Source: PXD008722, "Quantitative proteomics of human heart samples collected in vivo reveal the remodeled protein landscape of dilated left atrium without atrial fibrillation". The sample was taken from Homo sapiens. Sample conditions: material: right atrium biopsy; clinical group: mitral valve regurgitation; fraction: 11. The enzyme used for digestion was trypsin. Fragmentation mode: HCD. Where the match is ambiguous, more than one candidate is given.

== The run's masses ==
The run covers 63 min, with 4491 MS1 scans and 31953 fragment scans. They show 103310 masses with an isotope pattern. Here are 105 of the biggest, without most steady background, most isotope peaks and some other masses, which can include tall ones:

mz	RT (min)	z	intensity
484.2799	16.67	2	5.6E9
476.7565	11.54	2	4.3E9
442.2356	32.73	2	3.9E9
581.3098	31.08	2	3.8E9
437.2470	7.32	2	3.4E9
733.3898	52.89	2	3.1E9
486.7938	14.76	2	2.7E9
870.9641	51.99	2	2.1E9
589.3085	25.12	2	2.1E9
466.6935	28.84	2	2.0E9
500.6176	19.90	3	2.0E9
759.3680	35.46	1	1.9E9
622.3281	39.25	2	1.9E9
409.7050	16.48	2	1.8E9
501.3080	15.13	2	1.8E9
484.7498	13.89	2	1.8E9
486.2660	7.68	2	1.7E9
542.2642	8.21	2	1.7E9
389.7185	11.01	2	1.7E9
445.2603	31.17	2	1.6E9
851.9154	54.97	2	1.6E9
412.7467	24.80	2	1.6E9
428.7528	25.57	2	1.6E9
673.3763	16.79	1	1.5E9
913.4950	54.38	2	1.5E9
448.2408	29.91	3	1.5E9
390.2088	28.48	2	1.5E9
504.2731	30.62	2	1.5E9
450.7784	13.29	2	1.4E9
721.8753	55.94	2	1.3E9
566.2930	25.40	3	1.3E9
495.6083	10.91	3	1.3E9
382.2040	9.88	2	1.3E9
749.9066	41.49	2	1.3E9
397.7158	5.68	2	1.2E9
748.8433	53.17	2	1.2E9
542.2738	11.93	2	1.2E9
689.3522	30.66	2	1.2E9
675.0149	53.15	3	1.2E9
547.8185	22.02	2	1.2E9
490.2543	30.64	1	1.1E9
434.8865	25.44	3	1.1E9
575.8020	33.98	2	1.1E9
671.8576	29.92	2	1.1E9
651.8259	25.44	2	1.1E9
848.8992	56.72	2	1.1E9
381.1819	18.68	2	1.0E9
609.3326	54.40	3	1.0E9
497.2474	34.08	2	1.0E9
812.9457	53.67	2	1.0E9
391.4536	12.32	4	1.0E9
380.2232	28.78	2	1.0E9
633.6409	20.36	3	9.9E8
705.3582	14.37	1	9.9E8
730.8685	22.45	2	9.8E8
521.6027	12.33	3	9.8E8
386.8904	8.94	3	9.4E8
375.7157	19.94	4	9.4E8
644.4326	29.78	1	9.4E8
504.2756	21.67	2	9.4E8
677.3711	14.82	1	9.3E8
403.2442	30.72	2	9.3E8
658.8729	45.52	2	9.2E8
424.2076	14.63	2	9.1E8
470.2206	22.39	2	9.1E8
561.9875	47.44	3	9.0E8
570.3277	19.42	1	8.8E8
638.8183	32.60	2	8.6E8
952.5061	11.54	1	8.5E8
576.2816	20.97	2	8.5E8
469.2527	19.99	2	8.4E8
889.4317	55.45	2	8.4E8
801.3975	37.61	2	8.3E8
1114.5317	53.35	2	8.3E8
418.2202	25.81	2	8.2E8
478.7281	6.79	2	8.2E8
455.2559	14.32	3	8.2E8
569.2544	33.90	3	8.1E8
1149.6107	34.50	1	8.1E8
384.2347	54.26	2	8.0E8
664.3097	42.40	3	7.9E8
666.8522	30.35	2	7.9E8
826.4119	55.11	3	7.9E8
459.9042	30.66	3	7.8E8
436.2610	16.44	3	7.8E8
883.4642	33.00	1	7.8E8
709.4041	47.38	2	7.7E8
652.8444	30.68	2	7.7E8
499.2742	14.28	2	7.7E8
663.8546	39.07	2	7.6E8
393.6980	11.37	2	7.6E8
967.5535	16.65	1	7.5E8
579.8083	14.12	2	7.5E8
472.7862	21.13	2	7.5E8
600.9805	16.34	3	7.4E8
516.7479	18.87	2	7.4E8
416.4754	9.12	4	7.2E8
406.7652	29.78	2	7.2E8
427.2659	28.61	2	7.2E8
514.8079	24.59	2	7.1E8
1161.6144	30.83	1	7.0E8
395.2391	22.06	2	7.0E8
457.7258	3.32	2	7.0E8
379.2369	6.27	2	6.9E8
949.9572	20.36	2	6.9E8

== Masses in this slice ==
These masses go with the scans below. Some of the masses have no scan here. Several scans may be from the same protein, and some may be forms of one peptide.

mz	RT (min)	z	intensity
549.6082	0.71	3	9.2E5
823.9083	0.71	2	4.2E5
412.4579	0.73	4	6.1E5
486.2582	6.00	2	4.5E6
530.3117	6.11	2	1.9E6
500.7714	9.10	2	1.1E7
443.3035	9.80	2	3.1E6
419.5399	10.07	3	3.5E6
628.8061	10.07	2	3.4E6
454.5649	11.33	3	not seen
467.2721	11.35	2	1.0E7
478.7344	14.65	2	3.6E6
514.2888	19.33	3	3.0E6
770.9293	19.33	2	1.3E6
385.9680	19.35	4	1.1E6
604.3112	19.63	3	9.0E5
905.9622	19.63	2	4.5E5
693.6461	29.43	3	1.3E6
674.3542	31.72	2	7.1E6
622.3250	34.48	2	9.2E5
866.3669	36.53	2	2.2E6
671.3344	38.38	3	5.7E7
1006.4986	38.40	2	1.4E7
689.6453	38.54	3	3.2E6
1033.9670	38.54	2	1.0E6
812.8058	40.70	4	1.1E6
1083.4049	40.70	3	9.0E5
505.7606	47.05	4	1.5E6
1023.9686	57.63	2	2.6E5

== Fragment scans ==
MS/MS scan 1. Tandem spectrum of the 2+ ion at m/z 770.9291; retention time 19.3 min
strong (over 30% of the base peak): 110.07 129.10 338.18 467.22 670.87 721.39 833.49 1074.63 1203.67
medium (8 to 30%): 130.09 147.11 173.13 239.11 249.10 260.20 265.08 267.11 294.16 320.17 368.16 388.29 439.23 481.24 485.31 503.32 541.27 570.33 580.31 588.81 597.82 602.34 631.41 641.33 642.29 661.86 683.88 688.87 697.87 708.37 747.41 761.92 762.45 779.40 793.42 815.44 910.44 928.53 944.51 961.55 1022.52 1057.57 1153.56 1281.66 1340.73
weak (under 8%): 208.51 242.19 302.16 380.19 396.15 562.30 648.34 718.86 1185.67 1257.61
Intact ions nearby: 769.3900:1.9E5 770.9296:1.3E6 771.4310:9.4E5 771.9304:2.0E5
Rank 1: VTHELQAMKDKIK
P(correct): 0.99
Source protein: 26S proteasome regulatory subunit 6A (PSMC3, P17980)
Peaks accounted for:
110.07: Imm-H
129.10: y1-H2O
130.09: y1-NH3
147.11: y1
173.13: a2
239.11: internal TH
242.19: y2-H2O
249.10: internal HE-H2O
260.20: y2
267.11: internal HE
320.17: b3-H2O
338.18: b3
368.16: internal THE
380.19: internal HEL
388.29: y3
439.23: a4
467.22: b4
481.24: internal THEL
485.31: y4-H2O
503.32: y4
562.30: b5-H2O
580.31: b5
602.34: y10^2
631.41: y5
641.33: b11^2
661.86: y11-H2O^2
670.87: y11^2
688.87: b12-H2O^2
697.87: b12^2
708.37: b6
721.39: y12^2
761.92: p-H2O^2
762.45: y6
779.40: b7
833.49: y7
910.44: b8
944.51: y8-NH3
961.55: y8
1074.63: y9
1153.56: b10
1185.67: y10-H2O
1203.67: y10
1281.66: b11
1340.73: y11

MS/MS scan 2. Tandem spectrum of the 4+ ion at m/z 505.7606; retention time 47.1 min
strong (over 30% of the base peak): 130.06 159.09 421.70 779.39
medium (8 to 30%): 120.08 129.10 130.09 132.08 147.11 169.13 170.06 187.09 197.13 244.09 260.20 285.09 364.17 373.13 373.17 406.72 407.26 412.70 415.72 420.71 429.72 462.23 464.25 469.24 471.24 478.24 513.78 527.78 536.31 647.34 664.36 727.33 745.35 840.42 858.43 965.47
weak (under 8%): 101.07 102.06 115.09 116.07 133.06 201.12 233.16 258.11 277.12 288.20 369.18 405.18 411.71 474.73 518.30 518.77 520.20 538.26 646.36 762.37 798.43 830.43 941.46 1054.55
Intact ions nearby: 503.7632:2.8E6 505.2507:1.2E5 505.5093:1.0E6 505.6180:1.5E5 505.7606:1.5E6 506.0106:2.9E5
Rank 1: EKRTDDIPVWDQEFLK selected as M+1
P(correct): 0.99
Source protein: S-phase kinase-associated protein 1 (SKP1, P63208)
Peaks accounted for:
101.07: Imm-Q
102.06: a1
120.08: Imm-F
129.10: y1-H2O
130.09: y1-NH3
147.11: y1
159.09: Imm-W
169.13: internal PV-CO
197.13: internal PV
244.09: internal DQ
258.11: internal QE
260.20: y2
277.12: internal EF
364.17: b6-H2O^2
373.13: internal DQE
373.17: b6^2
405.18: internal QEF
407.26: y3
420.71: b7-H2O^2
429.72: b7^2
469.24: b8-H2O^2
474.73: y7-NH3^2
478.24: b8^2
518.30: y4-H2O
518.77: b9-H2O^2
520.20: internal DQEF
527.78: b9^2
536.31: y4
538.26: b13^3
646.36: y5-H2O
647.34: y5-NH3
664.36: y5
727.33: b6-H2O
745.35: b6
762.37: y6-NH3
779.39: y6
830.43: a7
840.42: b7-H2O
858.43: b7
965.47: y7
1054.55: b9

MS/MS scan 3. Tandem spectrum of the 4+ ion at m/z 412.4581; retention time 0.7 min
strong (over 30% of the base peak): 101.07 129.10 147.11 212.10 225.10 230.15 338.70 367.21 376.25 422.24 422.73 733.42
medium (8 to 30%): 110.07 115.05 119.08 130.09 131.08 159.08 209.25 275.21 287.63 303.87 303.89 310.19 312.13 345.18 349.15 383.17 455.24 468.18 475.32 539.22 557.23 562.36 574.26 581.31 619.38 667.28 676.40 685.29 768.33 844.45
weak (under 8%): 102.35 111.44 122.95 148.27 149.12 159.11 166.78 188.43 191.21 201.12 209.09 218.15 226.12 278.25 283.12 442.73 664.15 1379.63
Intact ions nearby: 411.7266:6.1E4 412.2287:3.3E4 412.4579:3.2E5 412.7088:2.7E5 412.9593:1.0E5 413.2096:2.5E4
Rank 1: ASSHSSQTQGGGSVTKK
P(correct): 0.99
Source protein: Prelamin-A/C (LMNA, P02545)
Peaks accounted for:
101.07: Imm-Q
110.07: Imm-H
115.05: internal GG
129.10: y1-H2O
130.09: y1-NH3
131.08: a2
147.11: y1
159.08: b2
159.11: y4^3
201.12: internal VT
225.10: internal SH
230.15: internal TK
275.21: y2
310.19: y6^2
312.13: internal SSH
338.70: y7^2
345.18: internal GSVT
367.21: y8^2
376.25: y3
383.17: b4
422.24: y9-H2O^2
422.73: y9-NH3^2
475.32: y4
539.22: b6-H2O
557.23: b6
562.36: y5
619.38: y6
667.28: b7-H2O
676.40: y7
685.29: b7
733.42: y8
768.33: b8-H2O
844.45: y9-NH3

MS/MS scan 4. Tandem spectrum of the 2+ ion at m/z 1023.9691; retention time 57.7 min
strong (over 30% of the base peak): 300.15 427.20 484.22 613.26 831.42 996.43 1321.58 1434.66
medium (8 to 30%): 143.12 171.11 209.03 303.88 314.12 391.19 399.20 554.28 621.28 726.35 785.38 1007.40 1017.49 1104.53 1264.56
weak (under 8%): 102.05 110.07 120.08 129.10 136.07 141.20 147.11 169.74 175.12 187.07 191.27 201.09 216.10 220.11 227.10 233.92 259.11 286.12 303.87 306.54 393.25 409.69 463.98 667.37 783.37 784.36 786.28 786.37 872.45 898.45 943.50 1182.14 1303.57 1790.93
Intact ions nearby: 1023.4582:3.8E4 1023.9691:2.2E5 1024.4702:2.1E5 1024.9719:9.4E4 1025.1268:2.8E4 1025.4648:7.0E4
Rank 1: C(pyrocam)GIIGEIGC(cam)SWPLTESER
P(correct): 0.70
Source protein: N-acetyltaurine hydrolase (PTER, Q96BW5), if the peptide is right
Peaks accounted for:
102.05: Imm-E
143.12: internal GI-CO
171.11: internal GI
175.12: y1
187.07: internal GE
286.12: a3
300.15: internal IGE
314.12: b3
391.19: y3
399.20: a4
427.20: b4
484.22: b5
613.26: b6
621.28: y5
726.35: b7
783.37: b8
831.42: y7
1017.49: y8
1104.53: y9
1264.56: y10
1303.57: y11-H2O
1321.58: y11
1434.66: y12

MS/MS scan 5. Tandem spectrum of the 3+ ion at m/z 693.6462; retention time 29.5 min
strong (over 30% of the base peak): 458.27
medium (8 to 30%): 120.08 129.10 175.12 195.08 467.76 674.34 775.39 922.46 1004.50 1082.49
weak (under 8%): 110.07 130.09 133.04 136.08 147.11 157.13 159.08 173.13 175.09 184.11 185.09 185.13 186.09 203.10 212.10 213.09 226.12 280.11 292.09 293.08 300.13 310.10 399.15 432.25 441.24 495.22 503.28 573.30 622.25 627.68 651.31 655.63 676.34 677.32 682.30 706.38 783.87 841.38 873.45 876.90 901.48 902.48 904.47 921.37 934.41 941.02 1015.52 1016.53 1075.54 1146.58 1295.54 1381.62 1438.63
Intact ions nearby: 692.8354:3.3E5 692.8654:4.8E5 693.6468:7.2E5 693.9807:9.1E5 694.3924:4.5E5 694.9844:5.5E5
Rank 1: NPDADKGPW(ox)C(cam)FTTDPSVR
P(correct): 0.65
Not ruled out: NPDADKGP(ox)WC(cam)FTTDPSVR 0.10
These differ only in where the modification sits.
Source protein: Plasminogen (PLG, P00747), if the peptide is right
Peaks accounted for, taking the likeliest candidate:
120.08: Imm-F
133.04: Imm-C(cam)
175.12: y1
184.11: a2
185.09: internal PS
195.08: b2-NH3
203.10: internal TT
212.10: b2
213.09: internal PD
300.13: internal PW(ox)
310.10: b3-NH3
399.15: internal PDAD
441.24: y4-NH3
458.27: y4
573.30: y5
655.63: y17^3
674.34: y6
775.39: y7
783.87: y13^2
841.38: y14^2
876.90: y15^2
922.46: y8
934.41: y16^2
1082.49: y9
1381.62: y11
1438.63: y12

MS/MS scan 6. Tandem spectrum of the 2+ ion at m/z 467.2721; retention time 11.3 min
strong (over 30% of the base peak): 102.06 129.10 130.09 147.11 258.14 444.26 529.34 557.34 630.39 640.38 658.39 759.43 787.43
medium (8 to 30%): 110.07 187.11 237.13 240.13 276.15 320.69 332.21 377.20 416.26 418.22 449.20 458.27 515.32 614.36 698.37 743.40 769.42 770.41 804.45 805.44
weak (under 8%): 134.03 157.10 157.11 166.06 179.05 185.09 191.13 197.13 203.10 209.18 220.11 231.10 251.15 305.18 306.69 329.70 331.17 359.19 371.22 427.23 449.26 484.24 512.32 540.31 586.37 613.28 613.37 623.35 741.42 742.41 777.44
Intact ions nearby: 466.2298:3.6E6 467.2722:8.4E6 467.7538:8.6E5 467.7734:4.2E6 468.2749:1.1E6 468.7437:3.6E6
Rank 1: RSSLLTEK
P(correct): 0.99
Source protein: E3 ubiquitin-protein ligase HUWE1 (HUWE1, Q7Z6Z7)
Peaks accounted for:
102.06: Imm-E
129.10: y1-H2O
130.09: y1-NH3
147.11: y1
203.10: internal TE-CO
231.10: internal TE
237.13: y4-NH3^2
258.14: y2-H2O
276.15: y2
320.69: b6-H2O^2
329.70: b6^2
331.17: b3
359.19: y3-H2O
377.20: y3
416.26: a4
427.23: b4-NH3
444.26: b4
458.27: p-H2O^2
529.34: a5
540.31: b5-NH3
557.34: b5
630.39: a6
640.38: b6-H2O
658.39: b6
759.43: a7
769.42: b7-H2O
770.41: b7-NH3
777.44: y7
787.43: b7

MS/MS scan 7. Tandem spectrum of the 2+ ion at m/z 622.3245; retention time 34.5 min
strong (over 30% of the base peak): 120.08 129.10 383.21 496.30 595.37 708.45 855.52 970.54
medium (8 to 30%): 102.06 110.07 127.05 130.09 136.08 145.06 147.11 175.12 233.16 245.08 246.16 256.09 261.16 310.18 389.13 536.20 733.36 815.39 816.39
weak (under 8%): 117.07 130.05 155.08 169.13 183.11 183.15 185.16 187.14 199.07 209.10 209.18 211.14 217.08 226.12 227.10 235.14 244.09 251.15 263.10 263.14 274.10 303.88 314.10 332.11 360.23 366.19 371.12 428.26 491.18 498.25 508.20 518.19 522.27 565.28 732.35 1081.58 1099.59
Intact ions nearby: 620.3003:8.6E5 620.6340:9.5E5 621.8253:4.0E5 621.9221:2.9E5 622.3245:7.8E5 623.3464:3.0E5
Rank 1: GSEDFLVIHAR
P(correct): 0.99
Source protein: DmX-like protein 1 (DMXL1, Q9Y485)
Peaks accounted for:
102.06: Imm-E
110.07: Imm-H
117.07: a2
120.08: Imm-F
127.05: b2-H2O
145.06: b2
175.12: y1
199.07: internal SE-H2O
209.10: internal HA
217.08: internal SE
233.16: internal FL-CO
245.08: internal ED
246.16: y2
251.15: internal IH
256.09: b3-H2O
261.16: internal FL
263.10: internal DF
274.10: b3
314.10: internal SED-H2O
332.11: internal SED
360.23: internal FLV
366.19: y3-NH3
371.12: b4-H2O
383.21: y3
389.13: b4
428.26: y7^2
496.30: y4
508.20: a5
518.19: b5-H2O
536.20: b5
595.37: y5
708.45: y6
855.52: y7
970.54: y8
1081.58: y9-H2O
1099.59: y9

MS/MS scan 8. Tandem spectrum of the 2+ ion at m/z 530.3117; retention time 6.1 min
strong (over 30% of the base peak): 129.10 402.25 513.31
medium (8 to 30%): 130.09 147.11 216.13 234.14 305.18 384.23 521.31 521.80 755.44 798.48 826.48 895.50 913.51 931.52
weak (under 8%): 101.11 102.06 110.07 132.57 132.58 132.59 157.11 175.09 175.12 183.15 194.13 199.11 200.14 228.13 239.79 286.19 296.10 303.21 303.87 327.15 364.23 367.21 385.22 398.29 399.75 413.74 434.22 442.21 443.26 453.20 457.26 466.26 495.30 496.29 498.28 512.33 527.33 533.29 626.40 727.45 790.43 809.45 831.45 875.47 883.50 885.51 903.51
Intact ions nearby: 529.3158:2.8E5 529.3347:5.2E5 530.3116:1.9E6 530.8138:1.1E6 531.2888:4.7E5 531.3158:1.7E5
Rank 1: RLKEVEASK
P(correct): 0.99
Source protein: Protein kinase C and casein kinase substrate in neurons protein 3 (PACSIN3, Q9UKS6)
Peaks accounted for:
101.11: Imm-K
102.06: Imm-E
129.10: y1-H2O
130.09: y1-NH3
147.11: y1
216.13: y2-H2O
234.14: y2
305.18: y3
398.29: b3
413.74: b7^2
434.22: y4
457.26: b8^2
521.31: p-H2O^2
521.80: p-NH3^2
527.33: b4
533.29: y5
626.40: b5
727.45: a6
755.44: b6
790.43: y7
798.48: a7
809.45: b7-NH3
826.48: b7
885.51: a8
895.50: b8-H2O
903.51: y8
913.51: b8

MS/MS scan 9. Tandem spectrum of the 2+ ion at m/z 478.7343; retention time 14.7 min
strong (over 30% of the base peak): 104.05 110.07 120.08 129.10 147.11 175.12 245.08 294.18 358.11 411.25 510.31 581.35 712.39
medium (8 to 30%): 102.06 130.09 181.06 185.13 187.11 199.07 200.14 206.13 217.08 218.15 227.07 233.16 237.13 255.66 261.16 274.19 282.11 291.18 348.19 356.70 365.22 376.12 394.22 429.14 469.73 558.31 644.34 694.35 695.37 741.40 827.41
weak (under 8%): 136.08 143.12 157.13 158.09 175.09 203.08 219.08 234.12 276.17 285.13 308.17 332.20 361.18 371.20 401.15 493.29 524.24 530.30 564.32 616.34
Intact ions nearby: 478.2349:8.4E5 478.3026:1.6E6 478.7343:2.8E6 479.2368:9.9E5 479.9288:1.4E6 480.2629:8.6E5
Rank 1: EDMAVHVR
P(correct): 0.99
Source protein: E3 ubiquitin-protein ligase HUWE1 (HUWE1, Q7Z6Z7)
Peaks accounted for:
102.06: a1
104.05: Imm-M
110.07: Imm-H
158.09: y1-NH3
175.09: internal MA-CO
175.12: y1
203.08: internal MA
217.08: a2
227.07: b2-H2O
237.13: internal VH
245.08: b2
255.66: y4^2
274.19: y2
291.18: y5^2
308.17: internal AVH
348.19: y6-NH3^2
356.70: y6^2
358.11: b3-H2O
376.12: b3
394.22: y3-NH3
411.25: y3
429.14: b4-H2O
469.73: p-H2O^2
493.29: y4-NH3
510.31: y4
564.32: y5-NH3
581.35: y5
695.37: y6-NH3
712.39: y6
827.41: y7

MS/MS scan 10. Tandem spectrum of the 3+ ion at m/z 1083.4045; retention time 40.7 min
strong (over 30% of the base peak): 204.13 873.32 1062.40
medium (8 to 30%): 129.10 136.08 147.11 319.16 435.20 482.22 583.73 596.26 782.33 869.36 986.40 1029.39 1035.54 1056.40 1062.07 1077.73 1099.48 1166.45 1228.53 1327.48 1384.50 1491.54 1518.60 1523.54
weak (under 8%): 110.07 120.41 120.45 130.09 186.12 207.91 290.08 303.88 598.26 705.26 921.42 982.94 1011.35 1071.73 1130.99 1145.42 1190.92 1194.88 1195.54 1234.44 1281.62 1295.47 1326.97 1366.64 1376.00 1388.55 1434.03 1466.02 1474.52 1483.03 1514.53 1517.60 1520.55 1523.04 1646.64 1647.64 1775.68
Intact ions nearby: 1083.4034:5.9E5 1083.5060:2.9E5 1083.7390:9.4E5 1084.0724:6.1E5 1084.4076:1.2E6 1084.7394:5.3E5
Rank 1: RYDYC(cam)DILEC(cam)EEEC(cam)M(ox)HC(cam)SGENYDGK
P(correct): 0.99
Source protein: Plasminogen (PLG, P00747)
Peaks accounted for:
110.07: Imm-H
129.10: y1-H2O
130.09: y1-NH3
136.08: Imm-Y
147.11: y1
186.12: y2-H2O
204.13: y2
290.08: internal EC(cam)
319.16: y3
435.20: b3
482.22: y4
583.73: y10^2
596.26: y5
598.26: b4
782.33: y7
869.36: y8
873.32: b6
986.40: b7
1029.39: y9
1062.07: p-CH4SO^3
1077.73: p-NH3^3
1099.48: b8
1166.45: y10
1228.53: b9
1295.47: y11-H2O
1326.97: b20^2
1327.48: b20^2+i
1388.55: b10
1514.53: b23-NH3^2
1517.60: b11
1518.60: b11+i
1523.04: b23^2
1646.64: b12
1647.64: b12+i
1775.68: b13

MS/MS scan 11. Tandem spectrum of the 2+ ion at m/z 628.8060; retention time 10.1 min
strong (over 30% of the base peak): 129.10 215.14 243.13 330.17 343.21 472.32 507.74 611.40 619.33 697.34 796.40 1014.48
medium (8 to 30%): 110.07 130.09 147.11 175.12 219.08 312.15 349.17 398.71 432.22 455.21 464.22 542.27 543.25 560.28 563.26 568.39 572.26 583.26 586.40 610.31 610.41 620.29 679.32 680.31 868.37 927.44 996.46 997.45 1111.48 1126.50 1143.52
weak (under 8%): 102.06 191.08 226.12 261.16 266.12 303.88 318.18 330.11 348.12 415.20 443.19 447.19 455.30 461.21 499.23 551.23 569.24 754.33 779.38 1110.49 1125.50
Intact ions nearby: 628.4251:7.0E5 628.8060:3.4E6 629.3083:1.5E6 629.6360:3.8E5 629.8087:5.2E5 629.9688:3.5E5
Rank 1: IESMVHQNGNK
P(correct): 0.99
Source protein: GTPase IMAP family member 8 (GIMAP8, Q8ND71)
Peaks accounted for:
102.06: Imm-E
110.07: Imm-H
129.10: y1-H2O
130.09: y1-NH3
147.11: y1
191.08: internal SM-CO
215.14: a2
219.08: internal SM
243.13: b2
261.16: y2
266.12: internal HQ
312.15: b3-H2O
318.18: y3
330.11: internal ESM-H2O
330.17: b3
348.12: internal ESM
349.17: b6^2
398.71: y7^2
432.22: y4
443.19: b4-H2O
447.19: internal ESMV
455.21: internal SMVH
461.21: b4
464.22: y8^2
499.23: y9-NH3^2
507.74: y9^2
542.27: b5-H2O
543.25: y5-NH3
560.28: b5
563.26: y10-H2O^2
572.26: y10^2
620.29: p-NH3^2
679.32: b6-H2O
680.31: y6-NH3
697.34: b6
779.38: y7-NH3
796.40: y7
927.44: y8
996.46: b9
997.45: y9-NH3
1014.48: y9
1110.49: b10
1125.50: y10-H2O
1126.50: y10-NH3
1143.52: y10

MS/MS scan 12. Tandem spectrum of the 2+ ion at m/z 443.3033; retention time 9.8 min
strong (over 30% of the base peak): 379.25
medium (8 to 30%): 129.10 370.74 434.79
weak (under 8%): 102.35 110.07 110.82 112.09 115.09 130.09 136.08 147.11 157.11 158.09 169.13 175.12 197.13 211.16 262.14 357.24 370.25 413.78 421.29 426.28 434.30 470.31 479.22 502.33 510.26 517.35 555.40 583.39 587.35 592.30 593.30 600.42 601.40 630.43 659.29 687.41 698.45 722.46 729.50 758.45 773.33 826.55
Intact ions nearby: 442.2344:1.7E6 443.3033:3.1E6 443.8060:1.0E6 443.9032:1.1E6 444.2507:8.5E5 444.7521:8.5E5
Rank 1: RVLTLRK
P(correct): 0.60
Not ruled out: RVITLRK 0.35
I/L variants: identical fragment masses.
Source protein: Large ribosomal subunit protein uL3 (RPL3, P39023) (or a close relative)
Peaks accounted for, taking the likeliest candidate:
112.09: Imm-R-NH3
129.10: y1-H2O
130.09: y1-NH3
147.11: y1
370.25: b6^2
434.30: p-H2O^2
434.79: p-NH3^2
470.31: b4
517.35: y4
555.40: a5
583.39: b5
630.43: y5
722.46: b6-NH3
729.50: y6

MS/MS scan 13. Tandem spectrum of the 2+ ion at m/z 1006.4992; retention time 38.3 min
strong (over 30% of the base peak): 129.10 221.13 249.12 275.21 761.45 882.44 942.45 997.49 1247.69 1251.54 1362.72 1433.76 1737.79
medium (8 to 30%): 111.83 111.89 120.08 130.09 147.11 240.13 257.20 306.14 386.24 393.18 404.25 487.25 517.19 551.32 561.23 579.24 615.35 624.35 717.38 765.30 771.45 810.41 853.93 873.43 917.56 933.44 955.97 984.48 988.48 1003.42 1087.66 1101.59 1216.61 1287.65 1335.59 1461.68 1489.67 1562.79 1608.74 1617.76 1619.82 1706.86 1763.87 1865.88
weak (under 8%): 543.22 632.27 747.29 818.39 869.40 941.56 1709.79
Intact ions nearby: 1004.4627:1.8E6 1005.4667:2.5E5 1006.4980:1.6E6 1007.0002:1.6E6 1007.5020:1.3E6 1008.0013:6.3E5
Rank 1: TFGSGEADC(cam)GLRPLFEKK
P(correct): 0.99
Source protein: Prothrombin (F2, P00734)
Peaks accounted for:
120.08: Imm-F
129.10: y1-H2O
130.09: y1-NH3
147.11: y1
221.13: a2
249.12: b2
257.20: y2-H2O
275.21: y2
306.14: b3
386.24: y3-H2O
393.18: b4
404.25: y3
487.25: internal PLFE
551.32: y4
561.23: b6-H2O
579.24: b6
615.35: y10-H2O^2
624.35: y10^2
632.27: b7-H2O
717.38: y12^2
747.29: b8-H2O
761.45: y6
765.30: b8
810.41: y14^2
853.93: y15^2
869.40: b16^2
873.43: y16-H2O^2
882.44: y16^2
917.56: y7
933.44: b17^2
955.97: y17^2
997.49: p-H2O^2
1087.66: y9
1247.69: y10
1251.54: b12
1362.72: y11
1433.76: y12
1461.68: b14
1562.79: y13
1608.74: b15
1619.82: y14
1706.86: y15
1709.79: a16
1737.79: b16
1763.87: y16
1865.88: b17

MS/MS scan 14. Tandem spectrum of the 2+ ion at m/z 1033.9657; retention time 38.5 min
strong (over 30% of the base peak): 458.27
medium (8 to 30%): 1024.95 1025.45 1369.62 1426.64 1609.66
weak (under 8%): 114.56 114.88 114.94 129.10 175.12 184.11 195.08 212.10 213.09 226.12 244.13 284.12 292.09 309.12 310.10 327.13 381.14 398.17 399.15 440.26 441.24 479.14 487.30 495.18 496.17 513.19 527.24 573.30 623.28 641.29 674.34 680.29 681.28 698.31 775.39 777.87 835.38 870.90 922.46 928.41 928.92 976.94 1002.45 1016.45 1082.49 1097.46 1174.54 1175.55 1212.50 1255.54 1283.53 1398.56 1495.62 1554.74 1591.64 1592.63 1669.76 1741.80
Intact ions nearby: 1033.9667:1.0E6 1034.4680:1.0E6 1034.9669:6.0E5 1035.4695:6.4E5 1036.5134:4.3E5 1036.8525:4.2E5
Rank 1: NPDADKGPW(kyn)C(cam)FTTDPSVR
P(correct): 0.90
Source protein: Plasminogen (PLG, P00747)
Peaks accounted for:
175.12: y1
184.11: a2
195.08: b2-NH3
212.10: b2
213.09: internal PD
244.13: internal DK
284.12: internal PDA
309.12: b3-H2O
310.10: b3-NH3
327.13: b3
381.14: b4-NH3
398.17: b4
399.15: internal PDAD
440.26: y4-H2O
441.24: y4-NH3
458.27: y4
495.18: b5-H2O
496.17: b5-NH3
513.19: b5
527.24: internal PDADK
573.30: y5
623.28: b6-H2O
641.29: b6
674.34: y6
680.29: b7-H2O
681.28: b7-NH3
698.31: b7
775.39: y7
777.87: y13^2
835.38: y14^2
870.90: y15^2
922.46: y8
928.41: y16^2
928.92: y16^2+i
976.94: y17^2
1024.95: p-H2O^2
1025.45: p-NH3^2
1082.49: y9
1255.54: y10-NH3
1369.62: y11
1426.64: y12
1554.74: y13
1591.64: b14-H2O
1592.63: b14-NH3
1609.66: b14
1669.76: y14

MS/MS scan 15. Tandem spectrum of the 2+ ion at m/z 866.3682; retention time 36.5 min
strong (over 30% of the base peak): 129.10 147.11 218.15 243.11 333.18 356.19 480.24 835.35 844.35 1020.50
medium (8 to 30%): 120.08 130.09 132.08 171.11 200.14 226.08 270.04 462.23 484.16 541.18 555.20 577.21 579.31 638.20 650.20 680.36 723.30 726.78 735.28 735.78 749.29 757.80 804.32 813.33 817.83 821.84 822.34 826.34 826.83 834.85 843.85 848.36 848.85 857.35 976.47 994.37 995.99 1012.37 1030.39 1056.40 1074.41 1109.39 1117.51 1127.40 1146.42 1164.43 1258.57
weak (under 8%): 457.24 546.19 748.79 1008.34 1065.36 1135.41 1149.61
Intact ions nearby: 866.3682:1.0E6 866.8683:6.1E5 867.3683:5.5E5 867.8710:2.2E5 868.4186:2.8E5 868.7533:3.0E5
Rank 1: no confident match

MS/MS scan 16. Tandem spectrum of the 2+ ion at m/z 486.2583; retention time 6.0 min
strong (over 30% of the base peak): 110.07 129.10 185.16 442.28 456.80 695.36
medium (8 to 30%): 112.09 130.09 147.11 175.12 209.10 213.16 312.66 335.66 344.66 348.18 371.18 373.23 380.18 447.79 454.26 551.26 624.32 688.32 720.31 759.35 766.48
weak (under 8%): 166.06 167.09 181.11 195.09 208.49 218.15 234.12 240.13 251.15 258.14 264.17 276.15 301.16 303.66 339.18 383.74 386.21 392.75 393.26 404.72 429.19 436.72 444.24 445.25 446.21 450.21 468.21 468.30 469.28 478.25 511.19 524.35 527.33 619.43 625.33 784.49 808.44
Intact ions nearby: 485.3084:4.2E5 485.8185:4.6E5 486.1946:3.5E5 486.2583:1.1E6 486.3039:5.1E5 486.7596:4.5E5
Rank 1: VIAHTQM(ox)R
P(correct): 0.99
Source protein: Large ribosomal subunit protein uL3 (RPL3, P39023)
Peaks accounted for:
110.07: Imm-H
112.09: Imm-R-NH3
175.12: y1
185.16: a2
213.16: b2
312.66: y5-CH4SO^2
335.66: y5-H2O^2
344.66: y5^2
348.18: y6-CH4SO^2
371.18: y6-H2O^2
380.18: y6^2
386.21: y3-CH4SO
404.72: y7-CH4SO^2
436.72: y7^2
450.21: y3
454.26: p-CH4SO^2
551.26: y4
624.32: y5-CH4SO
688.32: y5
695.36: y6-CH4SO
759.35: y6
808.44: y7-CH4SO

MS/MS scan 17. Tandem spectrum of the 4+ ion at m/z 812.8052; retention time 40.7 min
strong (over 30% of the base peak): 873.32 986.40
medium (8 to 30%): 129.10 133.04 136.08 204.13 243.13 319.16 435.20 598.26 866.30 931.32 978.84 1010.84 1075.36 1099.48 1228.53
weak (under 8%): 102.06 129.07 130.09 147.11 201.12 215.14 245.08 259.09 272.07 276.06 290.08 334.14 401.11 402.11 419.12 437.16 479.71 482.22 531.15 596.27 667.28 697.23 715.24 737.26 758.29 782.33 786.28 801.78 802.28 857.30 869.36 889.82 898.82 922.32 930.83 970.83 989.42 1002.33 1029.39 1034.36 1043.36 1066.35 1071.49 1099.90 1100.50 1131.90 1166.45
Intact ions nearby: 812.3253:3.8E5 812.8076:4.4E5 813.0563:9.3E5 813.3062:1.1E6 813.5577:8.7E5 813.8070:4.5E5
The same neutral mass as scan 10, in a different charge state and at about the same time. Shared peaks include scan 10's y2, y3, y4, y5, y7, y8, y9 and y10.
Rank 1: RYDYC(cam)DILEC(cam)EEEC(cam)M(ox)HC(cam)SGENYDGK
P(correct): 0.99
Source protein: Plasminogen (PLG, P00747)
Peaks accounted for:
102.06: Imm-E
129.10: y1-H2O
130.09: y1-NH3
133.04: Imm-C(cam)
136.08: Imm-Y
147.11: y1
204.13: y2
215.14: internal LE-CO
243.13: internal LE
259.09: internal EE
272.07: internal EC(cam)-H2O
276.06: internal C(cam)D
290.08: internal EC(cam)
319.16: y3
401.11: internal EC(cam)E-H2O
419.12: internal EC(cam)E
435.20: b3
437.16: b6^2
482.22: y4
596.27: y5
598.26: b4
737.26: y12^2
758.29: b5
782.33: y7
801.78: y13^2
802.28: y13^2+i
857.30: y14-H2O^2
866.30: y14^2
869.36: y8
873.32: b6
898.82: y15-CH4SO^2
922.32: y15-NH3^2
930.83: y15^2
931.32: y15^2+i
978.84: y16-CH4SO^2
986.40: b7
1002.33: y16-NH3^2
1010.84: y16^2
1029.39: y9
1043.36: y17-CH4SO^2
1066.35: y17-H2O^2
1071.49: a8
1075.36: y17^2
1099.48: b8
1099.90: y18-CH4SO^2
1131.90: y18^2
1166.45: y10
1228.53: b9

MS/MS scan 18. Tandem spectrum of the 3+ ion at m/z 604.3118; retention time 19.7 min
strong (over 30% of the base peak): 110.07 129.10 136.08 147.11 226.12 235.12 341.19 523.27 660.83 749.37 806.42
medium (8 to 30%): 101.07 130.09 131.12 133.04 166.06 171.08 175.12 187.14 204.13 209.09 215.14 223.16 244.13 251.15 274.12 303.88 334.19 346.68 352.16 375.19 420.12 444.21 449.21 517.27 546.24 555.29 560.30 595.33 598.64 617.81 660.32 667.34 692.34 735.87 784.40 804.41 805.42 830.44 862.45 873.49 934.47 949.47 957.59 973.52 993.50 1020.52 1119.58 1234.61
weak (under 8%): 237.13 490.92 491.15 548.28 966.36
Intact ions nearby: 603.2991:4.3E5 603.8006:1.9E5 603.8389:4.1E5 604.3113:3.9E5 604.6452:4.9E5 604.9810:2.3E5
Rank 1: DKPHVN(deam)VGTIGHVDHGK
P(correct): 0.98
Source protein: Elongation factor Tu, mitochondrial (TUFM, P49411)
Peaks accounted for:
110.07: Imm-H
129.10: y1-H2O
130.09: y1-NH3
147.11: y1
187.14: internal TI-CO
204.13: y2
215.14: internal TI
226.12: b2-H2O
235.12: internal PH
237.13: internal HV
244.13: b2
334.19: internal PHV
341.19: y3
346.68: b6^2
352.16: internal HVN(deam)
375.19: y7^2
449.21: internal PHVN(deam)
490.92: y14^3
523.27: b10-NH3^2
548.28: internal PHVN(deam)V
555.29: y5
560.30: b11^2
598.64: p-NH3^3
617.81: y12^2
667.34: y13^2
692.34: b6
735.87: b14^2
749.37: y7
784.40: y15^2
804.41: b15^2
862.45: y8
949.47: b9
1020.52: y10
1119.58: b11
1234.61: y12

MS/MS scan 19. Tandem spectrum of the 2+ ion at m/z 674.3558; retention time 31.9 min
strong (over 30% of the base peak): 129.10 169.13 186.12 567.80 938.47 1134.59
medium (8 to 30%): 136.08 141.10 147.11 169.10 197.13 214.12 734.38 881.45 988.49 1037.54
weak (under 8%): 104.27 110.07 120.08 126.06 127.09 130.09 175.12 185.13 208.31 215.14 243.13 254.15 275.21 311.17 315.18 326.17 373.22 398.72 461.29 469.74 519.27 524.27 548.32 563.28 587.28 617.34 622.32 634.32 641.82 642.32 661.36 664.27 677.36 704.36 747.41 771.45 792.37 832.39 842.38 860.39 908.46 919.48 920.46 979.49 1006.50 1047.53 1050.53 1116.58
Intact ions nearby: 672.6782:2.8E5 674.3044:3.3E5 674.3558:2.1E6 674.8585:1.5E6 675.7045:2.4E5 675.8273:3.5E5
Rank 1: NVPVGFGESWKK
P(correct): 0.99
Source protein: Uracil-DNA glycosylase (UNG, P13051)
Peaks accounted for:
120.08: Imm-F
129.10: y1-H2O
130.09: y1-NH3
147.11: y1
169.13: internal VP-CO
186.12: a2
197.13: internal VP
214.12: b2
254.15: internal PVG
275.21: y2
311.17: b3
315.18: internal WK
461.29: y3
469.74: y8^2
519.27: y9^2
548.32: y4
567.80: y10^2
587.28: internal PVGFGE
617.34: y11^2
677.36: y5
734.38: y6
881.45: y7
920.46: y8-H2O
938.47: y8
1037.54: y9
1116.58: y10-H2O
1134.59: y10

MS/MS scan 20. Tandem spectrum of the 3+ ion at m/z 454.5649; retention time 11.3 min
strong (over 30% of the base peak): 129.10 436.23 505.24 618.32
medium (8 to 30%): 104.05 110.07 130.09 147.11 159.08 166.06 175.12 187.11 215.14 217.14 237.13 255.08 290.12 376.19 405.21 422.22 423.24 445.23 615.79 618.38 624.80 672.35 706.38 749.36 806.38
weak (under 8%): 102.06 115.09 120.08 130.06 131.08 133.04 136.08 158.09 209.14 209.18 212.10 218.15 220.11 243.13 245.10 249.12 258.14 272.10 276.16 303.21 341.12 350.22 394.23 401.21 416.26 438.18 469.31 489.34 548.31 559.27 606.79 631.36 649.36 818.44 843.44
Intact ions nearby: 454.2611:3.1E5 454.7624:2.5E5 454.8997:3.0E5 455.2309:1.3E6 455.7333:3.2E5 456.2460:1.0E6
Rank 1: IEFEHGTTSGKR
P(correct): 0.99
Source protein: Fas apoptotic inhibitory molecule 1 (FAIM, Q9NVQ4)
Peaks accounted for:
102.06: Imm-E
110.07: Imm-H
120.08: Imm-F
158.09: y1-NH3
175.12: y1
215.14: a2
243.13: b2
303.21: y2
422.22: y8^2
548.31: y5
615.79: y11-H2O^2
624.80: y11^2
631.36: y6-H2O
649.36: y6
706.38: y7
843.44: y8

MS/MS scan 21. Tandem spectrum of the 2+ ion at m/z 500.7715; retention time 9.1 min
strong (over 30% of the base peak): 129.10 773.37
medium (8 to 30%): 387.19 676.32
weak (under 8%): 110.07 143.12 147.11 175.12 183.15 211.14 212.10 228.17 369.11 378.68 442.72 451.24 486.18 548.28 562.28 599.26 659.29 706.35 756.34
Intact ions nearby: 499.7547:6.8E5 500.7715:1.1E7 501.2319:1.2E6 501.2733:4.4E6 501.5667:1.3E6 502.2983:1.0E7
Rank 1: VKPNC(cam)NLR
P(correct): 0.99
Source protein: Intermembrane lipid transfer protein VPS13C (VPS13C, Q709C8)
Peaks accounted for:
175.12: y1
211.14: b2-NH3
212.10: internal PN
228.17: b2
378.68: y6-NH3^2
387.19: y6^2
442.72: y7-NH3^2
451.24: y7^2
486.18: internal PNC(cam)N
562.28: y4
599.26: internal PNC(cam)NL
659.29: y5-NH3
676.32: y5
756.34: y6-NH3
773.37: y6

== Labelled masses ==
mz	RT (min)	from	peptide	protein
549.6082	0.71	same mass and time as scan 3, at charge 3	ASSHSSQTQGGGSVTKK	LMNA
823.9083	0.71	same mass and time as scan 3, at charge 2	ASSHSSQTQGGGSVTKK	LMNA
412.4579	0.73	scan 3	ASSHSSQTQGGGSVTKK	LMNA
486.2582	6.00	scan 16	VIAHTQM(ox)R	RPL3
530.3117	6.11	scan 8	RLKEVEASK	PACSIN3
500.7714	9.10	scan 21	VKPNC(cam)NLR	VPS13C
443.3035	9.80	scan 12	RVLTLRK (I or L uncertain)	RPL3 (or a close relative)
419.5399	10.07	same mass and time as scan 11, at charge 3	IESMVHQNGNK	GIMAP8
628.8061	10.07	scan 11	IESMVHQNGNK	GIMAP8
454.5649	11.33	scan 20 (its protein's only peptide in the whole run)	IEFEHGTTSGKR	FAIM (rests on one peptide)
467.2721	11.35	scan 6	RSSLLTEK	HUWE1
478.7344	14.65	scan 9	EDMAVHVR	HUWE1
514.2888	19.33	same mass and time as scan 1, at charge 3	VTHELQAMKDKIK	PSMC3
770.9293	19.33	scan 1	VTHELQAMKDKIK	PSMC3
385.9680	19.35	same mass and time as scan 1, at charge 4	VTHELQAMKDKIK	PSMC3
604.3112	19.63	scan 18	DKPHVN(deam)VGTIGHVDHGK	TUFM
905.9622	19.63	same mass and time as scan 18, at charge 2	DKPHVN(deam)VGTIGHVDHGK	TUFM
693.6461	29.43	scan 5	NPDADKGPW(ox)C(cam)FTTDPSVR (uncertain)	PLG, if the peptide is right
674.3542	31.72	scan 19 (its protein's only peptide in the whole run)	NVPVGFGESWKK	UNG (rests on one peptide)
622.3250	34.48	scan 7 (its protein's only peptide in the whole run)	GSEDFLVIHAR	DMXL1 (rests on one peptide)
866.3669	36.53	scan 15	unassigned	-
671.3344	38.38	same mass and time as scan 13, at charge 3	TFGSGEADC(cam)GLRPLFEKK	F2
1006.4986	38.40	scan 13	TFGSGEADC(cam)GLRPLFEKK	F2
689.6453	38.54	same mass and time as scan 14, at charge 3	NPDADKGPW(kyn)C(cam)FTTDPSVR	PLG
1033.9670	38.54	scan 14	NPDADKGPW(kyn)C(cam)FTTDPSVR	PLG
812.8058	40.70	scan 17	RYDYC(cam)DILEC(cam)EEEC(cam)M(ox)HC(cam)SGENYDGK	PLG
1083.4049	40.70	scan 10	RYDYC(cam)DILEC(cam)EEEC(cam)M(ox)HC(cam)SGENYDGK	PLG
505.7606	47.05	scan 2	EKRTDDIPVWDQEFLK selected as M+1	SKP1
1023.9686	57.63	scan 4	C(pyrocam)GIIGEIGC(cam)SWPLTESER (uncertain)	PTER, if the peptide is right

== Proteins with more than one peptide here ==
- Scans 6 and 9: 2 peptides of E3 ubiquitin-protein ligase HUWE1 (HUWE1, Q7Z6Z7). These scans cover residues 3445-3452 and 4015-4022 of its 4374 residues.
- Scans 10, 14 and 17: 2 peptides of Plasminogen (PLG, P00747). These scans cover residues 172-196 and 428-445 of its 810 residues. Scan 5 may belong here too.
- Scans 12 and 16: 2 peptides of Large ribosomal subunit protein uL3 (RPL3, P39023). These scans cover residues 162-169 and 343-349 of its 403 residues. 1 of the peptides could also come from a close relative.